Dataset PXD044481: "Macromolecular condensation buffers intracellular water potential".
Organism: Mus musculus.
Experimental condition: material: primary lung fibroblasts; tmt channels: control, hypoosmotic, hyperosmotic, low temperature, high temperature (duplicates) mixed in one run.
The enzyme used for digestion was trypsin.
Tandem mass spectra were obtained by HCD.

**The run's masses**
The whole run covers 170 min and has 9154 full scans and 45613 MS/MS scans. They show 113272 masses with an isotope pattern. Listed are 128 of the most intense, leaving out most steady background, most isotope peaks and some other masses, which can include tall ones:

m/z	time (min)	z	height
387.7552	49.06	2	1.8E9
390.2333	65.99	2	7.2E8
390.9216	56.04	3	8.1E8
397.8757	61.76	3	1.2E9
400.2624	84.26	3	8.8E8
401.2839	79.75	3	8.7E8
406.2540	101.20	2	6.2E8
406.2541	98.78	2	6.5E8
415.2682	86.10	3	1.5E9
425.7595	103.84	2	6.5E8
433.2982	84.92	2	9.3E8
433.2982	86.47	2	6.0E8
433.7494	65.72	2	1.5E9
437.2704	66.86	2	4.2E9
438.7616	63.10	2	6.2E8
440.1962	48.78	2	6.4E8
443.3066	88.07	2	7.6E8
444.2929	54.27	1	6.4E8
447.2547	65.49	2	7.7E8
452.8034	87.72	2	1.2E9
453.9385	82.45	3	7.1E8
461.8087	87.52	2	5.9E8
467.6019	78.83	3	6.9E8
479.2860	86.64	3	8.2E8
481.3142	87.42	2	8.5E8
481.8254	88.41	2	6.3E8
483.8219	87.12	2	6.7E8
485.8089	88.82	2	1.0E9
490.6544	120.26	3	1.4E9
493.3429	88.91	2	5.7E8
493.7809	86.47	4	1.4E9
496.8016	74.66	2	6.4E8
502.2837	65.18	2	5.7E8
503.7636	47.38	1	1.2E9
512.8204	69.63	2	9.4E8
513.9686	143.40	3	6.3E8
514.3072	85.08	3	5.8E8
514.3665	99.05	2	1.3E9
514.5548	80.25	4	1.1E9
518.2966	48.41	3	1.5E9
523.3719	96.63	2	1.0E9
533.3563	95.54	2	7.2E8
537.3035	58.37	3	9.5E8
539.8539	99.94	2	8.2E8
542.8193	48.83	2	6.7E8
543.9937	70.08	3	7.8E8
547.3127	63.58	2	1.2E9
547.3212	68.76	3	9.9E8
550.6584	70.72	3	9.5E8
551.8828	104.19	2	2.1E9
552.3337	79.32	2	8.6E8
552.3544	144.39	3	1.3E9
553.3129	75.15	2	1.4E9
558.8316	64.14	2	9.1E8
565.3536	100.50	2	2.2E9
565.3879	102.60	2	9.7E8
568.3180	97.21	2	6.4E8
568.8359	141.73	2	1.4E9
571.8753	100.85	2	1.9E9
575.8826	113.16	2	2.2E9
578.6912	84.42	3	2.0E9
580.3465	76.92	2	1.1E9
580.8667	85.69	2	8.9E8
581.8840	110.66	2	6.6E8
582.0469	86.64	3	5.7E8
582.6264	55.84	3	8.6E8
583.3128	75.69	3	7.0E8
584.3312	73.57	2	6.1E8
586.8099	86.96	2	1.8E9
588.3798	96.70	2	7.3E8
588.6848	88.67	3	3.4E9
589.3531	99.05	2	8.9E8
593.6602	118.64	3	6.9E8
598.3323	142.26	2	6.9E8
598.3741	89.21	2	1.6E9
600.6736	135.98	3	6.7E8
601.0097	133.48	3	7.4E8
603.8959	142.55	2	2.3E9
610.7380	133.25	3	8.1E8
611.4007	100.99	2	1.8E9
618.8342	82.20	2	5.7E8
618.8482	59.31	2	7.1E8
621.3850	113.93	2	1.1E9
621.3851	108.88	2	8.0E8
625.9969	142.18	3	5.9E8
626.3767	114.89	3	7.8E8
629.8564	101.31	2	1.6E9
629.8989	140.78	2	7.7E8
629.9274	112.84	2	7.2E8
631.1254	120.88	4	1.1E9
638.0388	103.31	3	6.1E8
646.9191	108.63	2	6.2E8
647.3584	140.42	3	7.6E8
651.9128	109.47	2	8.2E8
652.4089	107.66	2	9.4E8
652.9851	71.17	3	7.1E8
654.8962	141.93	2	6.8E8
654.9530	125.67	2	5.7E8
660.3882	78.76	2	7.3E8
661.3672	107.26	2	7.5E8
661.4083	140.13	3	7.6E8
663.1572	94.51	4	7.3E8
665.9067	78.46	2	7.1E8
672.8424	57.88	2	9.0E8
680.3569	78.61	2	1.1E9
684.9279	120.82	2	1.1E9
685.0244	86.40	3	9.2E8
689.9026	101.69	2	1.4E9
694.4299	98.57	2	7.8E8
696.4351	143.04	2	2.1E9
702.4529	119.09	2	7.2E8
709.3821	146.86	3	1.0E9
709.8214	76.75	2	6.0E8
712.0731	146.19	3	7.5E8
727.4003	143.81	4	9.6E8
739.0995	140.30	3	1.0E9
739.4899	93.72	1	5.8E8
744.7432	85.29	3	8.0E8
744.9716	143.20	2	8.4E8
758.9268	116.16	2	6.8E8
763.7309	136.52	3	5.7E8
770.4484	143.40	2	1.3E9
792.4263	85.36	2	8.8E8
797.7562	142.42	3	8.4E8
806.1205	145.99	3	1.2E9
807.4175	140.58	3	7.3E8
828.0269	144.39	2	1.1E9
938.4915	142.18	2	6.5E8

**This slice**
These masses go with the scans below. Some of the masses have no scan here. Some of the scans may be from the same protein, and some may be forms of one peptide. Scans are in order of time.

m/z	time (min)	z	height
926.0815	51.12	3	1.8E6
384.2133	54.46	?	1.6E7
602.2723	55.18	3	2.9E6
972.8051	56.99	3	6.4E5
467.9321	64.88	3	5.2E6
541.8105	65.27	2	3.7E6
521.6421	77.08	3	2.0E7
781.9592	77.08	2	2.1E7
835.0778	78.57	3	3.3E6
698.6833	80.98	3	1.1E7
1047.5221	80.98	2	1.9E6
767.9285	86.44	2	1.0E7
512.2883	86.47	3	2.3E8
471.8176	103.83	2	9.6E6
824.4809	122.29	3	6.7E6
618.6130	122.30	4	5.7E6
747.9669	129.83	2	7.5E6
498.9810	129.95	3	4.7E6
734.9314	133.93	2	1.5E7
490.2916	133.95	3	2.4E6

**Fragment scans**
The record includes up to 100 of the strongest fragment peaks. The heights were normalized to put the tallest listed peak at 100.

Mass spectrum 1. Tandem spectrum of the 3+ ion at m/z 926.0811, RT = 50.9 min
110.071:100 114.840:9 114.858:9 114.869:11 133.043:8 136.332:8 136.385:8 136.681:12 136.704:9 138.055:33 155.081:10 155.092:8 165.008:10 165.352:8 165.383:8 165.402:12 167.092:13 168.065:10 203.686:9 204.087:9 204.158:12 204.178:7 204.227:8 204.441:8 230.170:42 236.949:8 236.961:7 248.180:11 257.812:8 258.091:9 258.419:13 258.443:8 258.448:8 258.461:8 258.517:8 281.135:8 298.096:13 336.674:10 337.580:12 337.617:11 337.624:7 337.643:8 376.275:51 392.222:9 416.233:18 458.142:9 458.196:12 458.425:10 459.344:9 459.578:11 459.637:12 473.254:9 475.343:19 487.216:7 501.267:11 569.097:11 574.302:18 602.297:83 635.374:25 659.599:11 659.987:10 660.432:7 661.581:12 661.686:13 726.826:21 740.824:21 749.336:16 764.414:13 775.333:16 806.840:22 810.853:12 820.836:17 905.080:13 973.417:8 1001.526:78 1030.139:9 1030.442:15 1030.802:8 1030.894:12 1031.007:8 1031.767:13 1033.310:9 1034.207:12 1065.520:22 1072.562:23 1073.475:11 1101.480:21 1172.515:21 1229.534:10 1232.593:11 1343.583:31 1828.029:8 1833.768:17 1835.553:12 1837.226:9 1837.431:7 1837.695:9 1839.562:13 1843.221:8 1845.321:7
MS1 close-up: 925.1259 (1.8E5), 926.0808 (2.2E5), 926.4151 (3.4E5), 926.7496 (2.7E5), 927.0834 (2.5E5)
Ions assigned:
mz,ion
110.071,imm. H
602.297,b4
1001.526,y7-CH4SO
376.275,y1
230.170,cleaved tag
1343.583,b14
635.374,y3
1072.562,y8-CH4SO
1065.520,y7
1172.515,b11
1101.480,b10
740.824,b15++
475.343,y2
416.233,b2
574.302,a4
820.836,b16++
1030.442,b9
764.414,y4
1232.593,y9-CH4SO
1229.534,b12
473.254,b3
973.417,b8
133.043,imm. C(cam)
Call: [TMT6plex]-GEGEPC[Carbamidomethyl]GGGAAGGGHC[Carbamidomethyl]APGM[Oxidation]EC[Carbamidomethyl]VK[TMT6plex] [98%]
Source protein: Insulin-like growth factor-binding protein 7 (Igfbp7, Q3UFA6)

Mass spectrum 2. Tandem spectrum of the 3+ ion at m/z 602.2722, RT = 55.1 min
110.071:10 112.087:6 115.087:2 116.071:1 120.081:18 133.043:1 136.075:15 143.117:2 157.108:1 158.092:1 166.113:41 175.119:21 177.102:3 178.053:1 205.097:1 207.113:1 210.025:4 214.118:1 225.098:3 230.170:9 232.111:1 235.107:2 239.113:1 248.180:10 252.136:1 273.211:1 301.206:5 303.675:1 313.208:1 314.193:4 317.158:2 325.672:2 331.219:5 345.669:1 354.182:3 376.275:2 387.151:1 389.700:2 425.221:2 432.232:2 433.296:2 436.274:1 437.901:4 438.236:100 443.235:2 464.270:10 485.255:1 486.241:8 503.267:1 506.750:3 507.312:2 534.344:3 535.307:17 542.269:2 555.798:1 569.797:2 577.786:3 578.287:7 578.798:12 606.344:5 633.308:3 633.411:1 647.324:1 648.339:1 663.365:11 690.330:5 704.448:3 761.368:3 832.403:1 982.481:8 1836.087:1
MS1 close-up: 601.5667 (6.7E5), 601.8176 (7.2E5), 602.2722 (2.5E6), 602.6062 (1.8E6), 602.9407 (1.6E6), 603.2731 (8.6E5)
Ions assigned: none made
Call: not identified

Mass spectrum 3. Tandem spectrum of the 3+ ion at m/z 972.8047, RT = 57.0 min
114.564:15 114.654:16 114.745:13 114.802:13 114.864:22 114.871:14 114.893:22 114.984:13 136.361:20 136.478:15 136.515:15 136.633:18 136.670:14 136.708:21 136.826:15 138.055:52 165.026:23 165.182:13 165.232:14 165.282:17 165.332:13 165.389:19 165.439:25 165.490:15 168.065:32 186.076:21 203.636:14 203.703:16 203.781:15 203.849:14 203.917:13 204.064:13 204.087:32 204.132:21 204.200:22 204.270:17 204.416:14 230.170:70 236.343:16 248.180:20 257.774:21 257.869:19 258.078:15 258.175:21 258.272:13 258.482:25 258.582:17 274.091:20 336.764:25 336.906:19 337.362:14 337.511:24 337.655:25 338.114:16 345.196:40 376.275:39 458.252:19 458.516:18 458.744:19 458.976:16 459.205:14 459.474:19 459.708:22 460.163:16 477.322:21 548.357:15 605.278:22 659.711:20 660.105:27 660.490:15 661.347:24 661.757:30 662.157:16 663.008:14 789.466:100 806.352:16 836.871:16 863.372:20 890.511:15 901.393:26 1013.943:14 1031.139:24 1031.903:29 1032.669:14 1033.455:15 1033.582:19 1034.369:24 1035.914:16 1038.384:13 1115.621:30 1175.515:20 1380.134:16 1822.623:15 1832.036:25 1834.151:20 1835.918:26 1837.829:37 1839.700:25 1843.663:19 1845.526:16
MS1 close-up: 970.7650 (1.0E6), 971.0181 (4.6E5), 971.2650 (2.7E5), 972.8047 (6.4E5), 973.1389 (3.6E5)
Ions assigned:
mz,ion
789.466,y6
230.170,cleaved tag
345.196,b1
376.275,y1
1115.621,y9
901.393,b14++
605.278,b3
477.322,y2
863.372,b6
1175.515,b9
806.352,b5
836.871,b13++
890.511,y7
548.357,y3
1013.943,b16++
Call: [TMT6plex]-DMESNGPSQPRDEEPQTPGSATK[TMT6plex] [99%]
Source protein: Oxysterol-binding protein-related protein 5 (Osbpl5, Q9ER64)

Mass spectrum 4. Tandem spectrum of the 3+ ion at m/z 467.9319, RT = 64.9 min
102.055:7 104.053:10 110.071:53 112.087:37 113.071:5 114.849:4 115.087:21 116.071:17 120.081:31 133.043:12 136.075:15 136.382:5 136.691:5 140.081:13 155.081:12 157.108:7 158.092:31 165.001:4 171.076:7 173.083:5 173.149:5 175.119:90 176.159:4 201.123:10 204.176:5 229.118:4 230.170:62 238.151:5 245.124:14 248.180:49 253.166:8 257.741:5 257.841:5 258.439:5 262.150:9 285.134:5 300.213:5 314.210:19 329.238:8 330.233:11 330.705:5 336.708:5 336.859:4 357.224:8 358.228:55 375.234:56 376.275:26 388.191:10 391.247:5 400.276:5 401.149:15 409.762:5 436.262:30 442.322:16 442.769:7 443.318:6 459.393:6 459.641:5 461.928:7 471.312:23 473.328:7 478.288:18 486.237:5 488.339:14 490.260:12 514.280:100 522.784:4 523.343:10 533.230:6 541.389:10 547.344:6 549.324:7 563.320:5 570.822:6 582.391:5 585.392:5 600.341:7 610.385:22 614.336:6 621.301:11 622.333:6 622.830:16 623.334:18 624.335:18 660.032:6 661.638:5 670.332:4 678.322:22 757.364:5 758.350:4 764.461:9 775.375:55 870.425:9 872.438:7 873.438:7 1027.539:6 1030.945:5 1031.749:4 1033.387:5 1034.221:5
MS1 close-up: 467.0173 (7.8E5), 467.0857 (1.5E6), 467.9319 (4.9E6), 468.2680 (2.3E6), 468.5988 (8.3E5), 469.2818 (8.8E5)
Ions assigned:
mz,ion
514.280,b7++
175.119,y1
230.170,cleaved tag
375.234,y3
775.375,y7
358.228,b1
112.087,imm. R-NH3
158.092,y1-NH3
471.312,b2
678.322,y6
610.385,b3-NH3
314.210,b3++
401.149,int. PGMD
245.124,y2-NH3
490.260,y4
155.081,int. PG
330.233,a1
621.301,y5
104.053,imm. M
201.123,int. LS
388.191,y7++
764.461,b5-NH3
262.150,y2
357.224,y3-H2O
461.928,prec-H2O+++
157.108,y1-H2O
614.336,b9++
570.822,b8++
443.318,a2
391.247,b5++
757.364,y7-H2O
758.350,y7-NH3
522.784,y9++
229.118,int. DL
Call: [TMT6plex]-QLRPGMDLSR [99%]
Source protein: Oxysterol-binding protein-related protein 5 (Osbpl5, Q9ER64)

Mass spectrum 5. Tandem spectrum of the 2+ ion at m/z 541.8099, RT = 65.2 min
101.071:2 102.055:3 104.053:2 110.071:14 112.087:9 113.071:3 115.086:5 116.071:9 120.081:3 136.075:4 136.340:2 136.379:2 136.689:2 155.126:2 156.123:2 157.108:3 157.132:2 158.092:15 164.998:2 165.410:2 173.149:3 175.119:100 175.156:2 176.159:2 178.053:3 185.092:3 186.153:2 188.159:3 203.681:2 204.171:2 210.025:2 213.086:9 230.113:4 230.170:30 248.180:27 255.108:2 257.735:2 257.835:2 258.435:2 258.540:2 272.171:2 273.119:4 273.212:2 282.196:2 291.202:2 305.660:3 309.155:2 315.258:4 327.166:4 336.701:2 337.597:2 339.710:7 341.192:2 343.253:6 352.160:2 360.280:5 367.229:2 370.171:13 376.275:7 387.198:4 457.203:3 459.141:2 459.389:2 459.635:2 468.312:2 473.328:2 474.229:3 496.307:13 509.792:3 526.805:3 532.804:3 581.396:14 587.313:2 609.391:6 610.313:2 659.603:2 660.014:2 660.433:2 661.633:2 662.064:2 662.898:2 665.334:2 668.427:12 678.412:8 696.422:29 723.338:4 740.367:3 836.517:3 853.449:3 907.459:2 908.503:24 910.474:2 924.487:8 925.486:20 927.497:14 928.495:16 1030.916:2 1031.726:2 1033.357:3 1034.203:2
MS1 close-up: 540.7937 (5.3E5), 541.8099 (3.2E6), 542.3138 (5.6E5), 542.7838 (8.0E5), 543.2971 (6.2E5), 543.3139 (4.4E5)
Ions assigned: none made
Call: unassigned

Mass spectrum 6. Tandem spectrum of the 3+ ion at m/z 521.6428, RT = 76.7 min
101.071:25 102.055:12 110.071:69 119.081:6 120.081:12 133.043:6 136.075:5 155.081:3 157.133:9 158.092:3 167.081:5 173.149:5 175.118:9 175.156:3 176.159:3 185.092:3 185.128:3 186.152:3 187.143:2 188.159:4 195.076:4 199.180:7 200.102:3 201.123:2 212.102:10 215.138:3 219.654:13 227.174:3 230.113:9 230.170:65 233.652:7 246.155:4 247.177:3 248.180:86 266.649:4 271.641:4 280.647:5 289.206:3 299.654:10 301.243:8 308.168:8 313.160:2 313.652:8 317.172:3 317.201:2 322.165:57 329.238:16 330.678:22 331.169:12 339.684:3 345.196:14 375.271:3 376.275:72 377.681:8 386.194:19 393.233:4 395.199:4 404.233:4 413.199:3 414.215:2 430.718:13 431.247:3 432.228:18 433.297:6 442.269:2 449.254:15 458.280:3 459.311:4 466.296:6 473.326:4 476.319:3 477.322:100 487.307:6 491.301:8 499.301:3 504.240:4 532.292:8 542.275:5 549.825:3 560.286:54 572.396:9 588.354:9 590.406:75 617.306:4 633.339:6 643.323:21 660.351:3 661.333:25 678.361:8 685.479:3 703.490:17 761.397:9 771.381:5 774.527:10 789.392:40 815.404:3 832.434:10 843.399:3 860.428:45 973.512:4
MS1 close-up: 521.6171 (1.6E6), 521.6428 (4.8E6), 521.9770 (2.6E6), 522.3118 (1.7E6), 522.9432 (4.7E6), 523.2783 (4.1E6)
Ions assigned:
mz,ion
477.322,y2
590.406,y3
376.275,y1
230.170,cleaved tag
560.286,b3
860.428,b6
789.392,b5
101.071,imm. Q
661.333,b4
643.323,b4-H2O
432.228,b2
703.490,y4
345.196,b1
774.527,y5
832.434,a6
212.102,int. QT-H2O
230.113,int. QT
572.396,y3-H2O
761.397,a5
157.133,int. AI-CO
532.292,a3
199.180,int. IL-CO
633.339,a4
771.381,b5-H2O
542.275,b3-H2O
973.512,b7
459.311,y2-H2O
404.233,a2
185.128,int. AI
200.102,int. QA
843.399,b6-NH3
215.138,int. LT
685.479,y4-H2O
227.174,int. IL
414.215,b2-H2O
187.143,int. LT-CO
317.201,a1
Call: [TMT6plex]-DSQTQAILTK[TMT6plex] [99%]
Source protein: COP9 signalosome complex subunit 1 (Gps1, Q99LD4)

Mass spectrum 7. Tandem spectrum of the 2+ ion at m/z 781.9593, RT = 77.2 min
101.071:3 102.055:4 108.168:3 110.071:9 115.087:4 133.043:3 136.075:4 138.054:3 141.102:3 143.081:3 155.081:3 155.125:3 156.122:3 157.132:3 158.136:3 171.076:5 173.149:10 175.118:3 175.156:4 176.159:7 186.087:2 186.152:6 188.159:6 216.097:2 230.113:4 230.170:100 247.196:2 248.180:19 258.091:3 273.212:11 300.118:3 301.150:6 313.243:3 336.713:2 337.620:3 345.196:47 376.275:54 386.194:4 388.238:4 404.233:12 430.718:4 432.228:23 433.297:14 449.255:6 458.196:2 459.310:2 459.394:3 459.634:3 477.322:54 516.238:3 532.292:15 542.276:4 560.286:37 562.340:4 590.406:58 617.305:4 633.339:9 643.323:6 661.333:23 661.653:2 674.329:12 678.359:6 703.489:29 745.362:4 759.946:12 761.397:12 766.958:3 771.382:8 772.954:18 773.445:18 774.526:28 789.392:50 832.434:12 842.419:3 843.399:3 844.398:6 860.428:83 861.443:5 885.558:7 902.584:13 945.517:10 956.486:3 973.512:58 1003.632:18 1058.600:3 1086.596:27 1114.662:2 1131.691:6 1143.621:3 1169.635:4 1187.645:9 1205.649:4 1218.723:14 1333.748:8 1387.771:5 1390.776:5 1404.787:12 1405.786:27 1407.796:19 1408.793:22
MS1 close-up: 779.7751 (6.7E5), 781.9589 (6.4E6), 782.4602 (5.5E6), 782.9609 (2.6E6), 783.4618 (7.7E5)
The same neutral mass as scan 6, at another charge. Recurring here: that scan's b5, b6, b7, y1, y2, y3, y4 and y5.
Ions assigned:
mz,ion
230.170,cleaved tag
860.428,b6
973.512,b7
590.406,y3
477.322,y2
376.275,y1
789.392,b5
345.196,b1
560.286,b3
703.489,y4
774.526,y5
1086.596,b8
432.228,b2
661.333,b4
773.445,prec-NH3++
1003.632,y7
772.954,prec-H2O++
532.292,a3
1218.723,y9
902.584,y6
832.434,a6
761.397,a5
404.233,a2
945.517,a7
633.339,a4
1187.645,b9
771.382,b5-H2O
885.558,y6-NH3
643.323,b4-H2O
1131.691,y8
301.150,int. TQA
1169.635,b9-H2O
542.276,b3-H2O
230.113,int. QT
843.399,b6-NH3
101.071,imm. Q
956.486,b7-NH3
842.419,b6-H2O
1058.600,a8
216.097,int. SQ
1114.662,y8-NH3
459.310,y2-H2O
Call: [TMT6plex]-DSQTQAILTK[TMT6plex] [99%]
Source protein: COP9 signalosome complex subunit 1 (Gps1, Q99LD4)

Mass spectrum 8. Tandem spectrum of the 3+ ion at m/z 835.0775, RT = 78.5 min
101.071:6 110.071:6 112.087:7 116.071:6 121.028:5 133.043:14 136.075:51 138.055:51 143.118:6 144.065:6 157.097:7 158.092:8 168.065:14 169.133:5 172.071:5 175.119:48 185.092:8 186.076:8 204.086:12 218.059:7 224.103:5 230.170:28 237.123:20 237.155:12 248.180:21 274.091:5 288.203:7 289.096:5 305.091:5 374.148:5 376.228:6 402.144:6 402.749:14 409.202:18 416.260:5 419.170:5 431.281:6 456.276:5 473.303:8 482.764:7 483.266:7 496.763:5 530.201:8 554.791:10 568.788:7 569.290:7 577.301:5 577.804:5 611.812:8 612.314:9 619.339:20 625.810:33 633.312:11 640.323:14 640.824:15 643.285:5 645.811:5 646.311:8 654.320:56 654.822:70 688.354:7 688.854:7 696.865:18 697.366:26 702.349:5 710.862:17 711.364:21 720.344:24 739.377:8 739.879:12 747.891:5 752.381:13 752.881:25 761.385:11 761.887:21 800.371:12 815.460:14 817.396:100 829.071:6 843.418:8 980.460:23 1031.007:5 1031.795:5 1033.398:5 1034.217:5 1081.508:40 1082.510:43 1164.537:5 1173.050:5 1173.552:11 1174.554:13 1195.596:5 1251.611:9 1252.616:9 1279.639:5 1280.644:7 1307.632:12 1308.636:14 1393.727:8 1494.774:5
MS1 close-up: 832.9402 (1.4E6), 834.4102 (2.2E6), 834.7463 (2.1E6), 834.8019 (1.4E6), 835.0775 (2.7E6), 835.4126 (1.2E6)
Ions assigned:
mz,ion
817.396,y7
654.822,b10++ M+1
654.320,b10++
136.075,imm. Y
175.119,y1
1082.510,y9 M+1
1081.508,y9
625.810,b9++
230.170,cleaved tag
752.881,b12-H2O++ M+1
720.344,y6
980.460,y8
711.364,b11++ M+1
761.887,b12++ M+1
619.339,b3-NH3
409.202,y7++
710.862,b11++
1308.636,b10 M+1
133.043,imm. C(cam)
815.460,b5-NH3
752.381,b12-H2O++
237.155,b2++
800.371,y7-NH3
1307.632,b10
633.312,y5
761.385,b12++
1252.616,y11 M+1
1251.611,y11
185.092,int. PS
530.201,int. PSGC[Carbamidomethyl]Q
646.311,b10-NH3++ M+1
158.092,y1-NH3
473.303,b2
112.087,imm. R-NH3
288.203,y2
1280.644,a10 M+1
218.059,int. C[Carbamidomethyl]G
157.097,int. PS-CO
569.290,b8++ M+1
568.788,b8++
101.071,imm. Q
402.144,int. PSGC[Carbamidomethyl]
305.091,int. C[Carbamidomethyl]GS
645.811,b10-NH3++
643.285,int. PSGC[Carbamidomethyl]QL
172.071,int. NG
496.763,b6++
1279.639,a10
289.096,int. C[Carbamidomethyl]Q
456.276,b2-NH3
416.260,y3
Call: [TMT6plex]-SRYPVC[Carbamidomethyl]GSNGITYPSGC[Carbamidomethyl]QLR selected as M+2 [99%]
Source protein: Insulin-like growth factor-binding protein 7 (Igfbp7, Q3UFA6)

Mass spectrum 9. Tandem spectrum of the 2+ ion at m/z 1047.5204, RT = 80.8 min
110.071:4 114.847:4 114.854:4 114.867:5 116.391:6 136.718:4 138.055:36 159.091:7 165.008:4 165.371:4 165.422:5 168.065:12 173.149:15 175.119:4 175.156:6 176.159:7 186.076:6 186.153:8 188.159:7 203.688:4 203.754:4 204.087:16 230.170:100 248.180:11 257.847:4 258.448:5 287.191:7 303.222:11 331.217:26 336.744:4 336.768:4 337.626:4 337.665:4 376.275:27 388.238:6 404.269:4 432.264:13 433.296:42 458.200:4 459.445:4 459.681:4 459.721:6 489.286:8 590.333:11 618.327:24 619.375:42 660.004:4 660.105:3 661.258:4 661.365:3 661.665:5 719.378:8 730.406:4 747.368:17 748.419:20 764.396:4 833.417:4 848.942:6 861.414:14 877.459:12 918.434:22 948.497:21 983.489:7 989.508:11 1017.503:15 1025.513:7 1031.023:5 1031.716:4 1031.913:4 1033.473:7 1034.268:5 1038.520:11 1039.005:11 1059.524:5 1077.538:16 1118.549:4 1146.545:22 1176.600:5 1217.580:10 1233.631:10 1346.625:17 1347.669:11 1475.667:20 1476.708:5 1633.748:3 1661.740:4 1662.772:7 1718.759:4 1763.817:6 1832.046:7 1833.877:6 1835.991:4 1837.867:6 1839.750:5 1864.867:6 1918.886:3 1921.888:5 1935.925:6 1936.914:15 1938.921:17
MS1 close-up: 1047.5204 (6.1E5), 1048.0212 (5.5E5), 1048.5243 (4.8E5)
Ions assigned:
mz,ion
230.170,cleaved tag
433.296,y2
619.375,y3
376.275,y1
331.217,b1
618.327,b4
1146.545,b9
918.434,b7
948.497,y6
748.419,y4
1475.667,b12
747.368,b5
1346.625,b11
1077.538,y7
1017.503,b8
861.414,b6
432.264,b2
877.459,y5
303.222,a1
1039.005,prec-NH3++
590.333,a4
1038.520,prec-H2O++
1347.669,y10
989.508,a8
1233.631,y9
1217.580,b10
489.286,b3
719.378,a5
1662.772,y13
159.091,imm. W
1763.817,y14
1476.708,y11
1176.600,y8
1059.524,y7-H2O
404.269,a2
1118.549,a9
1661.740,b13
833.417,a6
730.406,y4-H2O
1718.759,b14
1633.748,a13
Call: [TMT6plex]-TTGEENGVEAEEWGK[TMT6plex] [99%]
Source protein: Dynamin-1-like protein (Dnm1l, Q8K1M6)

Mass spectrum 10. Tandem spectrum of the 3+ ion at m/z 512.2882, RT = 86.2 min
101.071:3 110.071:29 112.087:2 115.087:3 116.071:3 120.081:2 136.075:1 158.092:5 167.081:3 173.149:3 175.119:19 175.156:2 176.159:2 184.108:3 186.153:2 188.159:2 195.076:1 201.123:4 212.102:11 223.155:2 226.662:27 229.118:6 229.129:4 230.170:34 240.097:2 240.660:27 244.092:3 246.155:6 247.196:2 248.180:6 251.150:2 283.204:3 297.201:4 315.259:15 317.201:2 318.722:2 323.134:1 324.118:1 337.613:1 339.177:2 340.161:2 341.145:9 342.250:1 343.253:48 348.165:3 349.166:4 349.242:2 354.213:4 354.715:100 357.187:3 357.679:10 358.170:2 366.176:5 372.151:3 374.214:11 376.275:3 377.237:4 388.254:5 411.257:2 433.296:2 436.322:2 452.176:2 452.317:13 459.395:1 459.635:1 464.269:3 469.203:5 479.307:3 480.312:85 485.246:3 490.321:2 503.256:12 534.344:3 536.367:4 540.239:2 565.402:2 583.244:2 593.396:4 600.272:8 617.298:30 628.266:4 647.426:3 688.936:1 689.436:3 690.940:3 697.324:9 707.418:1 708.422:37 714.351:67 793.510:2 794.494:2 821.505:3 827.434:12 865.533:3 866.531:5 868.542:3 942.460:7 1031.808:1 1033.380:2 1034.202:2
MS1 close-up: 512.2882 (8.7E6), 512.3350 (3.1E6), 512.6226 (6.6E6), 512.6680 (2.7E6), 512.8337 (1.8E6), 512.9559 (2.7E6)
Ions assigned:
mz,ion
354.715,b4++
480.312,b2
714.351,y6
343.253,b1
708.422,b4
230.170,cleaved tag
617.298,y5
110.071,imm. H
240.660,b2++
175.119,y1
315.259,a1
452.317,a2
827.434,y7
503.256,y4
212.102,int. PN
374.214,y3
357.679,y6++
697.324,y6-NH3
341.145,int. PNE
600.272,y5-NH3
942.460,y8
229.118,int. ID
246.155,y2
469.203,int. PNEQ
158.092,y1-NH3
366.176,int. HID
201.123,int. ID-CO
297.201,b3++
593.396,b3
349.166,y6-NH3++
229.129,y2-NH3
357.187,y3-NH3
485.246,y4-H2O
372.151,int. NEQ
184.108,int. PN-CO
101.071,imm. Q
244.092,int. NE
821.505,b5
112.087,imm. R-NH3
251.150,int. HI
540.239,int. PNEQA
793.510,a5
223.155,int. HI-CO
411.257,b5++
565.402,a3
323.134,int. PNE-H2O
Call: [TMT6plex]-IHIDLPNEQAR [99%]
Source protein: 26S proteasome regulatory subunit 10B (Psmc6, P62334)

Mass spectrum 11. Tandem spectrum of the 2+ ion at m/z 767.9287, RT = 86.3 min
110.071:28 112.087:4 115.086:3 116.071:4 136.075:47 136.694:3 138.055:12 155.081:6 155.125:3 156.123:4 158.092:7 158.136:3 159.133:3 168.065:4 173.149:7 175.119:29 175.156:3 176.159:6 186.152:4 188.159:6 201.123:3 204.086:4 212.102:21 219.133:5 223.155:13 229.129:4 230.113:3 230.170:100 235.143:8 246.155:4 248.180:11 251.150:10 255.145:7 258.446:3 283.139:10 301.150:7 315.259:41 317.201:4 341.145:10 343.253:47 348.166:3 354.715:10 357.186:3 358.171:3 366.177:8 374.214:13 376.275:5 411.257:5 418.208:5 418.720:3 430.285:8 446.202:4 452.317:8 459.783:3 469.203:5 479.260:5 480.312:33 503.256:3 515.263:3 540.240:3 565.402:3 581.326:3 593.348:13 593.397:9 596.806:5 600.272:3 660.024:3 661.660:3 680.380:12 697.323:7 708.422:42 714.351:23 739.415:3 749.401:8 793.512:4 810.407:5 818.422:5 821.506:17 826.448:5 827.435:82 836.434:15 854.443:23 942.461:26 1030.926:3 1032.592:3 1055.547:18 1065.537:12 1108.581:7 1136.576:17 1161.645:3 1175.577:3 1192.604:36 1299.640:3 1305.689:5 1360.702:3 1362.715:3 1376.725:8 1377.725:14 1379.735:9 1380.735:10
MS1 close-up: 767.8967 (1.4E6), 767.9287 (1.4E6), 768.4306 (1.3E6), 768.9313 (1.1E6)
Same neutral mass as scan 10, in a different charge state and at about the same time. Shared peaks include scan 10's b5++, y1, y2, y3, y4, y6, y7 and y8.
Ions assigned:
mz,ion
230.170,cleaved tag
827.435,y7
343.253,b1
708.422,b4
315.259,a1
1192.604,y10
480.312,b2
175.119,y1
110.071,imm. H
942.461,y8
714.351,y6
212.102,int. PN
1055.547,y9
821.506,b5
374.214,y3
223.155,int. HI-CO
341.145,int. PNE
251.150,int. HI
593.397,b3
452.317,a2
366.177,int. HID
158.092,y1-NH3
697.323,y6-NH3
469.203,int. PNEQ
596.806,y10++
810.407,y7-NH3
411.257,b5++
479.260,int. HIDL
112.087,imm. R-NH3
793.512,a5
229.129,y2-NH3
246.155,y2
540.240,int. PNEQA
600.272,y5-NH3
1175.577,y10-NH3
1032.592,b7
459.783,b6++
1161.645,b8
581.326,b8++
503.256,y4
565.402,a3
357.186,y3-NH3
Call: [TMT6plex]-IHIDLPNEQAR [99%]
Source protein: 26S proteasome regulatory subunit 10B (Psmc6, P62334)

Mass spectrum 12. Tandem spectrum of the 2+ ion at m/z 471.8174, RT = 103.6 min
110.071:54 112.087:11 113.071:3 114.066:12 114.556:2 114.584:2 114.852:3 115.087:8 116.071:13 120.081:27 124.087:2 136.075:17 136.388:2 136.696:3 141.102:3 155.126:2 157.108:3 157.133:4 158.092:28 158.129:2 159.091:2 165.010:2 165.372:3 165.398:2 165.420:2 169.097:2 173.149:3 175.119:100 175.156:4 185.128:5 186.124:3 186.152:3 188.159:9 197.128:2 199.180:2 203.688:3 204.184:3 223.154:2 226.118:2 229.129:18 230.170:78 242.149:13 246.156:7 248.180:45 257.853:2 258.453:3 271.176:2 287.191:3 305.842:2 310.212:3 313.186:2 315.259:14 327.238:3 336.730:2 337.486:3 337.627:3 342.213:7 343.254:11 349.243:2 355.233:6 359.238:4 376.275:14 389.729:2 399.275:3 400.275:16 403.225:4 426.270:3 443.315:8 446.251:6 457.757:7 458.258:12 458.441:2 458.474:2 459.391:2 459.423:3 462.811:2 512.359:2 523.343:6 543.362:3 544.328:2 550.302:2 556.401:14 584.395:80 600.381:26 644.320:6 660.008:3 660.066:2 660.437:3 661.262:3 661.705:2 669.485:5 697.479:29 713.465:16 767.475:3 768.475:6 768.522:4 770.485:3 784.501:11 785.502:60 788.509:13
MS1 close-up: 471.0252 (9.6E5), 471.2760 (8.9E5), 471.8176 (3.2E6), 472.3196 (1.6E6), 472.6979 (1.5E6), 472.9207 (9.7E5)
Ions assigned:
mz,ion
175.119,y1
584.395,b4
230.170,cleaved tag
697.479,b5
158.092,y1-NH3
600.381,y6
229.129,y2-NH3
400.275,b2
315.259,a1
556.401,a4
242.149,int. GAL
112.087,imm. R-NH3
343.254,b1
443.315,a3
342.213,y3-NH3
246.156,y2
355.233,int. GALL
669.485,a5
359.238,y3
768.522,b6
157.108,y1-H2O
543.362,y5
462.811,prec-H2O++
Call: [TMT6plex]-LGALLAR [80%] or none of these [20%]
Source protein: V-set and immunoglobulin domain-containing protein 10 (Vsig10, D3YX43) (or a close relative), if the peptide is right

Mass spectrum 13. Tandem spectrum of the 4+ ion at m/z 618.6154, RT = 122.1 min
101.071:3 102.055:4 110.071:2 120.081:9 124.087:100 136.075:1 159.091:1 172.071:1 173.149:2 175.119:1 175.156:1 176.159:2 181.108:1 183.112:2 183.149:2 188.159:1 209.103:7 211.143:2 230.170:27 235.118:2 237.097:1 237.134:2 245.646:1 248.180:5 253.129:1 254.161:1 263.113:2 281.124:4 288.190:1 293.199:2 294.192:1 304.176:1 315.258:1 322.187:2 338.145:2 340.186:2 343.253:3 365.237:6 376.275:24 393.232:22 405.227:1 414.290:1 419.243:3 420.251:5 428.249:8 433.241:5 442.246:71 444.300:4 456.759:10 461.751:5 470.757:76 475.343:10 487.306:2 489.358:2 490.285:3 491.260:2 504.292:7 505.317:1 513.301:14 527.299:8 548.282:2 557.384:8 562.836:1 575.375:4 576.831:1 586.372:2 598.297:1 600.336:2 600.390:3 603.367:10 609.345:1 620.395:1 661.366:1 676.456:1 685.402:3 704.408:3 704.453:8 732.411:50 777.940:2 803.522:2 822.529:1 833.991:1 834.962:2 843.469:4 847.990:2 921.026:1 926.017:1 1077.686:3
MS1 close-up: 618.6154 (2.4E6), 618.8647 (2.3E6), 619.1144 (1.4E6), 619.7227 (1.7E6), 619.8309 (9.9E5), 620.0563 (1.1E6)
Ions assigned:
mz,ion
230.170,cleaved tag
376.275,y1
475.343,y2
120.081,imm. F
557.384,b3
704.453,b4
444.300,b2
102.055,imm. E
101.071,imm. Q
343.253,b1
685.402,y10++
803.522,b5
586.372,y3-NH3
847.990,b13++
834.962,y13++
777.940,y12++
315.258,a1
676.456,a4
926.017,b15-H2O++
Call: [TMT6plex]-LTLFVNGQPRPLESSQVK[TMT6plex] [90%]
Source protein: TFG protein (Tfg, Q9Z1A1)

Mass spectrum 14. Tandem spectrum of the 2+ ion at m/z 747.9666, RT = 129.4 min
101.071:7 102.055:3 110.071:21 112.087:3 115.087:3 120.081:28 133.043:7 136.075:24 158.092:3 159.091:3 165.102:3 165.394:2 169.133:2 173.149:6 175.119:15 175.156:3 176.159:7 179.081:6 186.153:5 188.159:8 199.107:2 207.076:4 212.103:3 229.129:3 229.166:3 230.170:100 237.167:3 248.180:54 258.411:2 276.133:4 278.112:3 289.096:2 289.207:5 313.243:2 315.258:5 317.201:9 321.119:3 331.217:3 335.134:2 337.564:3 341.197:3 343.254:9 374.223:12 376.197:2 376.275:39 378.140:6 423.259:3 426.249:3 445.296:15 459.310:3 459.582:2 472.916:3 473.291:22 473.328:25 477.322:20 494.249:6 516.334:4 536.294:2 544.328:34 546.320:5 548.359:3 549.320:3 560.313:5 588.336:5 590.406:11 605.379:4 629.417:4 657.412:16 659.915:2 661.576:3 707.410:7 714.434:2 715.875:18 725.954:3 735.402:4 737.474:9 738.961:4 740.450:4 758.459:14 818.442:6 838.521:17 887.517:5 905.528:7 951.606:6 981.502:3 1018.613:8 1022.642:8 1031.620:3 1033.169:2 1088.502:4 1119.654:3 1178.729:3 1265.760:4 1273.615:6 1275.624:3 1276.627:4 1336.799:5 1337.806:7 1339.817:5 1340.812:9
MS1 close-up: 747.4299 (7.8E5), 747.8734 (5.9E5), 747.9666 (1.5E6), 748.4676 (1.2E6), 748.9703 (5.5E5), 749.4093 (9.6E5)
Ions assigned:
mz,ion
230.170,cleaved tag
376.275,y1
544.328,b4
120.081,imm. F
473.291,b3
477.322,y2
838.521,y5
657.412,b5
445.296,a3
758.459,b6
374.223,b2
590.406,y3
737.474,y4
317.201,b1
1018.613,b8
1022.642,y7
905.528,b7
951.606,y6
289.207,a1
887.517,b7-H2O
516.334,a4
740.450,b6-H2O
629.417,a5
738.961,prec-H2O++
1178.729,y9
459.310,y2-H2O
1119.654,b9
Call: [TMT6plex]-SGVAITFLTK[TMT6plex] [99%]
Source protein: Probable ATP-dependent RNA helicase DDX23 (Ddx23, D3Z0M9)

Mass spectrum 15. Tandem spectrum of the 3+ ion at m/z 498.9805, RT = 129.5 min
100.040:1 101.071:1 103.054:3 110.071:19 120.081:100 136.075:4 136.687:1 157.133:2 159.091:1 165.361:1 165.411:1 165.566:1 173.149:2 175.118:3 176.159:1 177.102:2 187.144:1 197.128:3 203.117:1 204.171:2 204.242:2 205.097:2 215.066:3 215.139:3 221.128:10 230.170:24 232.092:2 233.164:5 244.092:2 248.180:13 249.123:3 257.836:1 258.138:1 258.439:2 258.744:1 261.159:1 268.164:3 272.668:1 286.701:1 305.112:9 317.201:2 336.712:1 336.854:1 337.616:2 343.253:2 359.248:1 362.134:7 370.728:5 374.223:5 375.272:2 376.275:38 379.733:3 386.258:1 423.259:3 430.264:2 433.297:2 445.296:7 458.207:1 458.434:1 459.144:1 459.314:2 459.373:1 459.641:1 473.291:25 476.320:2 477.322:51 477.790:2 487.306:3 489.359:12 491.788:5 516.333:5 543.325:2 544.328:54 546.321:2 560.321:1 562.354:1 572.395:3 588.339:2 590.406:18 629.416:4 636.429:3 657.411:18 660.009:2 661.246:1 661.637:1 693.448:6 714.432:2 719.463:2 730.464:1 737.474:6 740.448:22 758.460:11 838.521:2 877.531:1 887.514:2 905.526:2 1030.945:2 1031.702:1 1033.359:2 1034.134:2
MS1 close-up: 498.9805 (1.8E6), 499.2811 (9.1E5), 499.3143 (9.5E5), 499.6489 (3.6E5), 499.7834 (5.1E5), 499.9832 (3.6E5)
The same neutral mass as scan 14, at another charge and at about the same time. Shared peaks include that scan's b5, b6, b7, y1, y2, y3, y4 and y5.
Ions assigned:
mz,ion
120.081,imm. F
544.328,b4
477.322,y2
376.275,y1
473.291,b3
230.170,cleaved tag
740.448,b6-H2O
657.411,b5
590.406,y3
758.460,b6
221.128,int. TF-CO
445.296,a3
737.474,y4
374.223,b2
233.164,int. FL-CO
516.333,a4
629.416,a5
572.395,y3-H2O
197.128,int. IT-H2O
249.123,int. TF
215.139,int. IT
838.521,y5
887.514,b7-H2O
905.526,b7
459.314,y2-H2O
317.201,b1
719.463,y4-H2O
187.144,int. IT-CO
286.701,y3-H2O++
877.531,a7
261.159,int. FL
730.464,a6
359.248,y1-NH3
Call: [TMT6plex]-SGVAITFLTK[TMT6plex] [99%]
Source protein: Probable ATP-dependent RNA helicase DDX23 (Ddx23, D3Z0M9)

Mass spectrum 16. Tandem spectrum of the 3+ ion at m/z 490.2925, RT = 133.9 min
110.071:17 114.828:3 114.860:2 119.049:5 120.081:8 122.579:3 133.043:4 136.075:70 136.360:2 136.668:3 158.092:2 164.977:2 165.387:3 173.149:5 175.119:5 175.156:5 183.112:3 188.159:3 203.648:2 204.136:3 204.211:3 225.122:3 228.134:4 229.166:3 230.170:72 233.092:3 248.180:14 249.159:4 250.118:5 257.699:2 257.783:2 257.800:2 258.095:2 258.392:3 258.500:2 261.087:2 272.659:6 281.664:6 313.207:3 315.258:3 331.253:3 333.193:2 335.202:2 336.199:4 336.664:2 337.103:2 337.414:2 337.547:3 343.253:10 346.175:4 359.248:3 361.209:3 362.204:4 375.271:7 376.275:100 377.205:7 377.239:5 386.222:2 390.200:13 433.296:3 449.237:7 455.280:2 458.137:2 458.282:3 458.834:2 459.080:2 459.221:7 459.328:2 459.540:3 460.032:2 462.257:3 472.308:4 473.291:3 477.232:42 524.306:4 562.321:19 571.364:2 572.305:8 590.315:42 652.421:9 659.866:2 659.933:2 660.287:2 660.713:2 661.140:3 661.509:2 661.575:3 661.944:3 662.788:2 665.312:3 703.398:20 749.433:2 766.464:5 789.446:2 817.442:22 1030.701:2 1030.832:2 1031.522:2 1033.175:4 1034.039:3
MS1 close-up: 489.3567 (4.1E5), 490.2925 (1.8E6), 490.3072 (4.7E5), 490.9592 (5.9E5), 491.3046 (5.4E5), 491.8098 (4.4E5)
Ions assigned:
mz,ion
376.275,y1
230.170,cleaved tag
136.075,imm. Y
590.315,b3
477.232,b2
817.442,b5
703.398,b4
562.321,a3
390.200,b1
652.421,y3
572.305,b3-H2O
449.237,a2
459.221,b2-H2O
766.464,y4
228.134,int. LN
362.204,a1
133.043,imm. C(cam)
359.248,y1-NH3
789.446,a5
749.433,y4-NH3
Call: [TMT6plex]-C[Carbamidomethyl]SILNYLK[TMT6plex] [98%]
Source protein: Glutamate--cysteine ligase catalytic subunit (Gclc, P97494)

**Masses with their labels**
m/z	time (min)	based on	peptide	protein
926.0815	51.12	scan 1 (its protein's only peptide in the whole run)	[TMT6plex]-GEGEPC[Carbamidomethyl]GGGAAGGGHC[Carbamidomethyl]APGM[Oxidation]EC[Carbamidomethyl]VK[TMT6plex]	Igfbp7 (rests on one peptide)
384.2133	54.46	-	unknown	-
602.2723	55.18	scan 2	unknown	-
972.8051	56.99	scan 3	[TMT6plex]-DMESNGPSQPRDEEPQTPGSATK[TMT6plex]	Osbpl5
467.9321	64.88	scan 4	[TMT6plex]-QLRPGMDLSR	Osbpl5
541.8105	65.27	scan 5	unknown	-
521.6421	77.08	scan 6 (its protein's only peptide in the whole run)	[TMT6plex]-DSQTQAILTK[TMT6plex]	Gps1 (rests on one peptide)
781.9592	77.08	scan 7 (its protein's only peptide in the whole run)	[TMT6plex]-DSQTQAILTK[TMT6plex]	Gps1 (rests on one peptide)
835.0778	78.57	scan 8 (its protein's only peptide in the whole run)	[TMT6plex]-SRYPVC[Carbamidomethyl]GSNGITYPSGC[Carbamidomethyl]QLR selected as M+2	Igfbp7 (rests on one peptide)
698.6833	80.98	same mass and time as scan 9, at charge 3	[TMT6plex]-TTGEENGVEAEEWGK[TMT6plex]	Dnm1l
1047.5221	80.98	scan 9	[TMT6plex]-TTGEENGVEAEEWGK[TMT6plex]	Dnm1l
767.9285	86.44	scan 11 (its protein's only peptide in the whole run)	[TMT6plex]-IHIDLPNEQAR	Psmc6 (rests on one peptide)
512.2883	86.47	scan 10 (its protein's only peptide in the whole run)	[TMT6plex]-IHIDLPNEQAR	Psmc6 (rests on one peptide)
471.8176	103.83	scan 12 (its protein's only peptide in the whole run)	[TMT6plex]-LGALLAR (uncertain)	Vsig10 (or a close relative), if the peptide is right (rests on one peptide)
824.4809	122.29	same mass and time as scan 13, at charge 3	[TMT6plex]-LTLFVNGQPRPLESSQVK[TMT6plex]	Tfg
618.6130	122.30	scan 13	[TMT6plex]-LTLFVNGQPRPLESSQVK[TMT6plex]	Tfg
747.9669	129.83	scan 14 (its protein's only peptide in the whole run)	[TMT6plex]-SGVAITFLTK[TMT6plex]	Ddx23 (rests on one peptide)
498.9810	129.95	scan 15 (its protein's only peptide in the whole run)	[TMT6plex]-SGVAITFLTK[TMT6plex]	Ddx23 (rests on one peptide)
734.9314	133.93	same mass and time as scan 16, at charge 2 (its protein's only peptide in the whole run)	[TMT6plex]-C[Carbamidomethyl]SILNYLK[TMT6plex]	Gclc (rests on one peptide)
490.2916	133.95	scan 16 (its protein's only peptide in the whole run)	[TMT6plex]-C[Carbamidomethyl]SILNYLK[TMT6plex]	Gclc (rests on one peptide)

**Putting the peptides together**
- Scans 1 and 8: 2 peptides of Insulin-like growth factor-binding protein 7 (Igfbp7, Q3UFA6). These scans cover residues 66-89 and 115-134 of its 282 residues.
- Scans 3 and 4: 2 peptides of Oxysterol-binding protein-related protein 5 (Osbpl5, Q9ER64). These scans cover residues 48-70 and 376-385 of its 874 residues.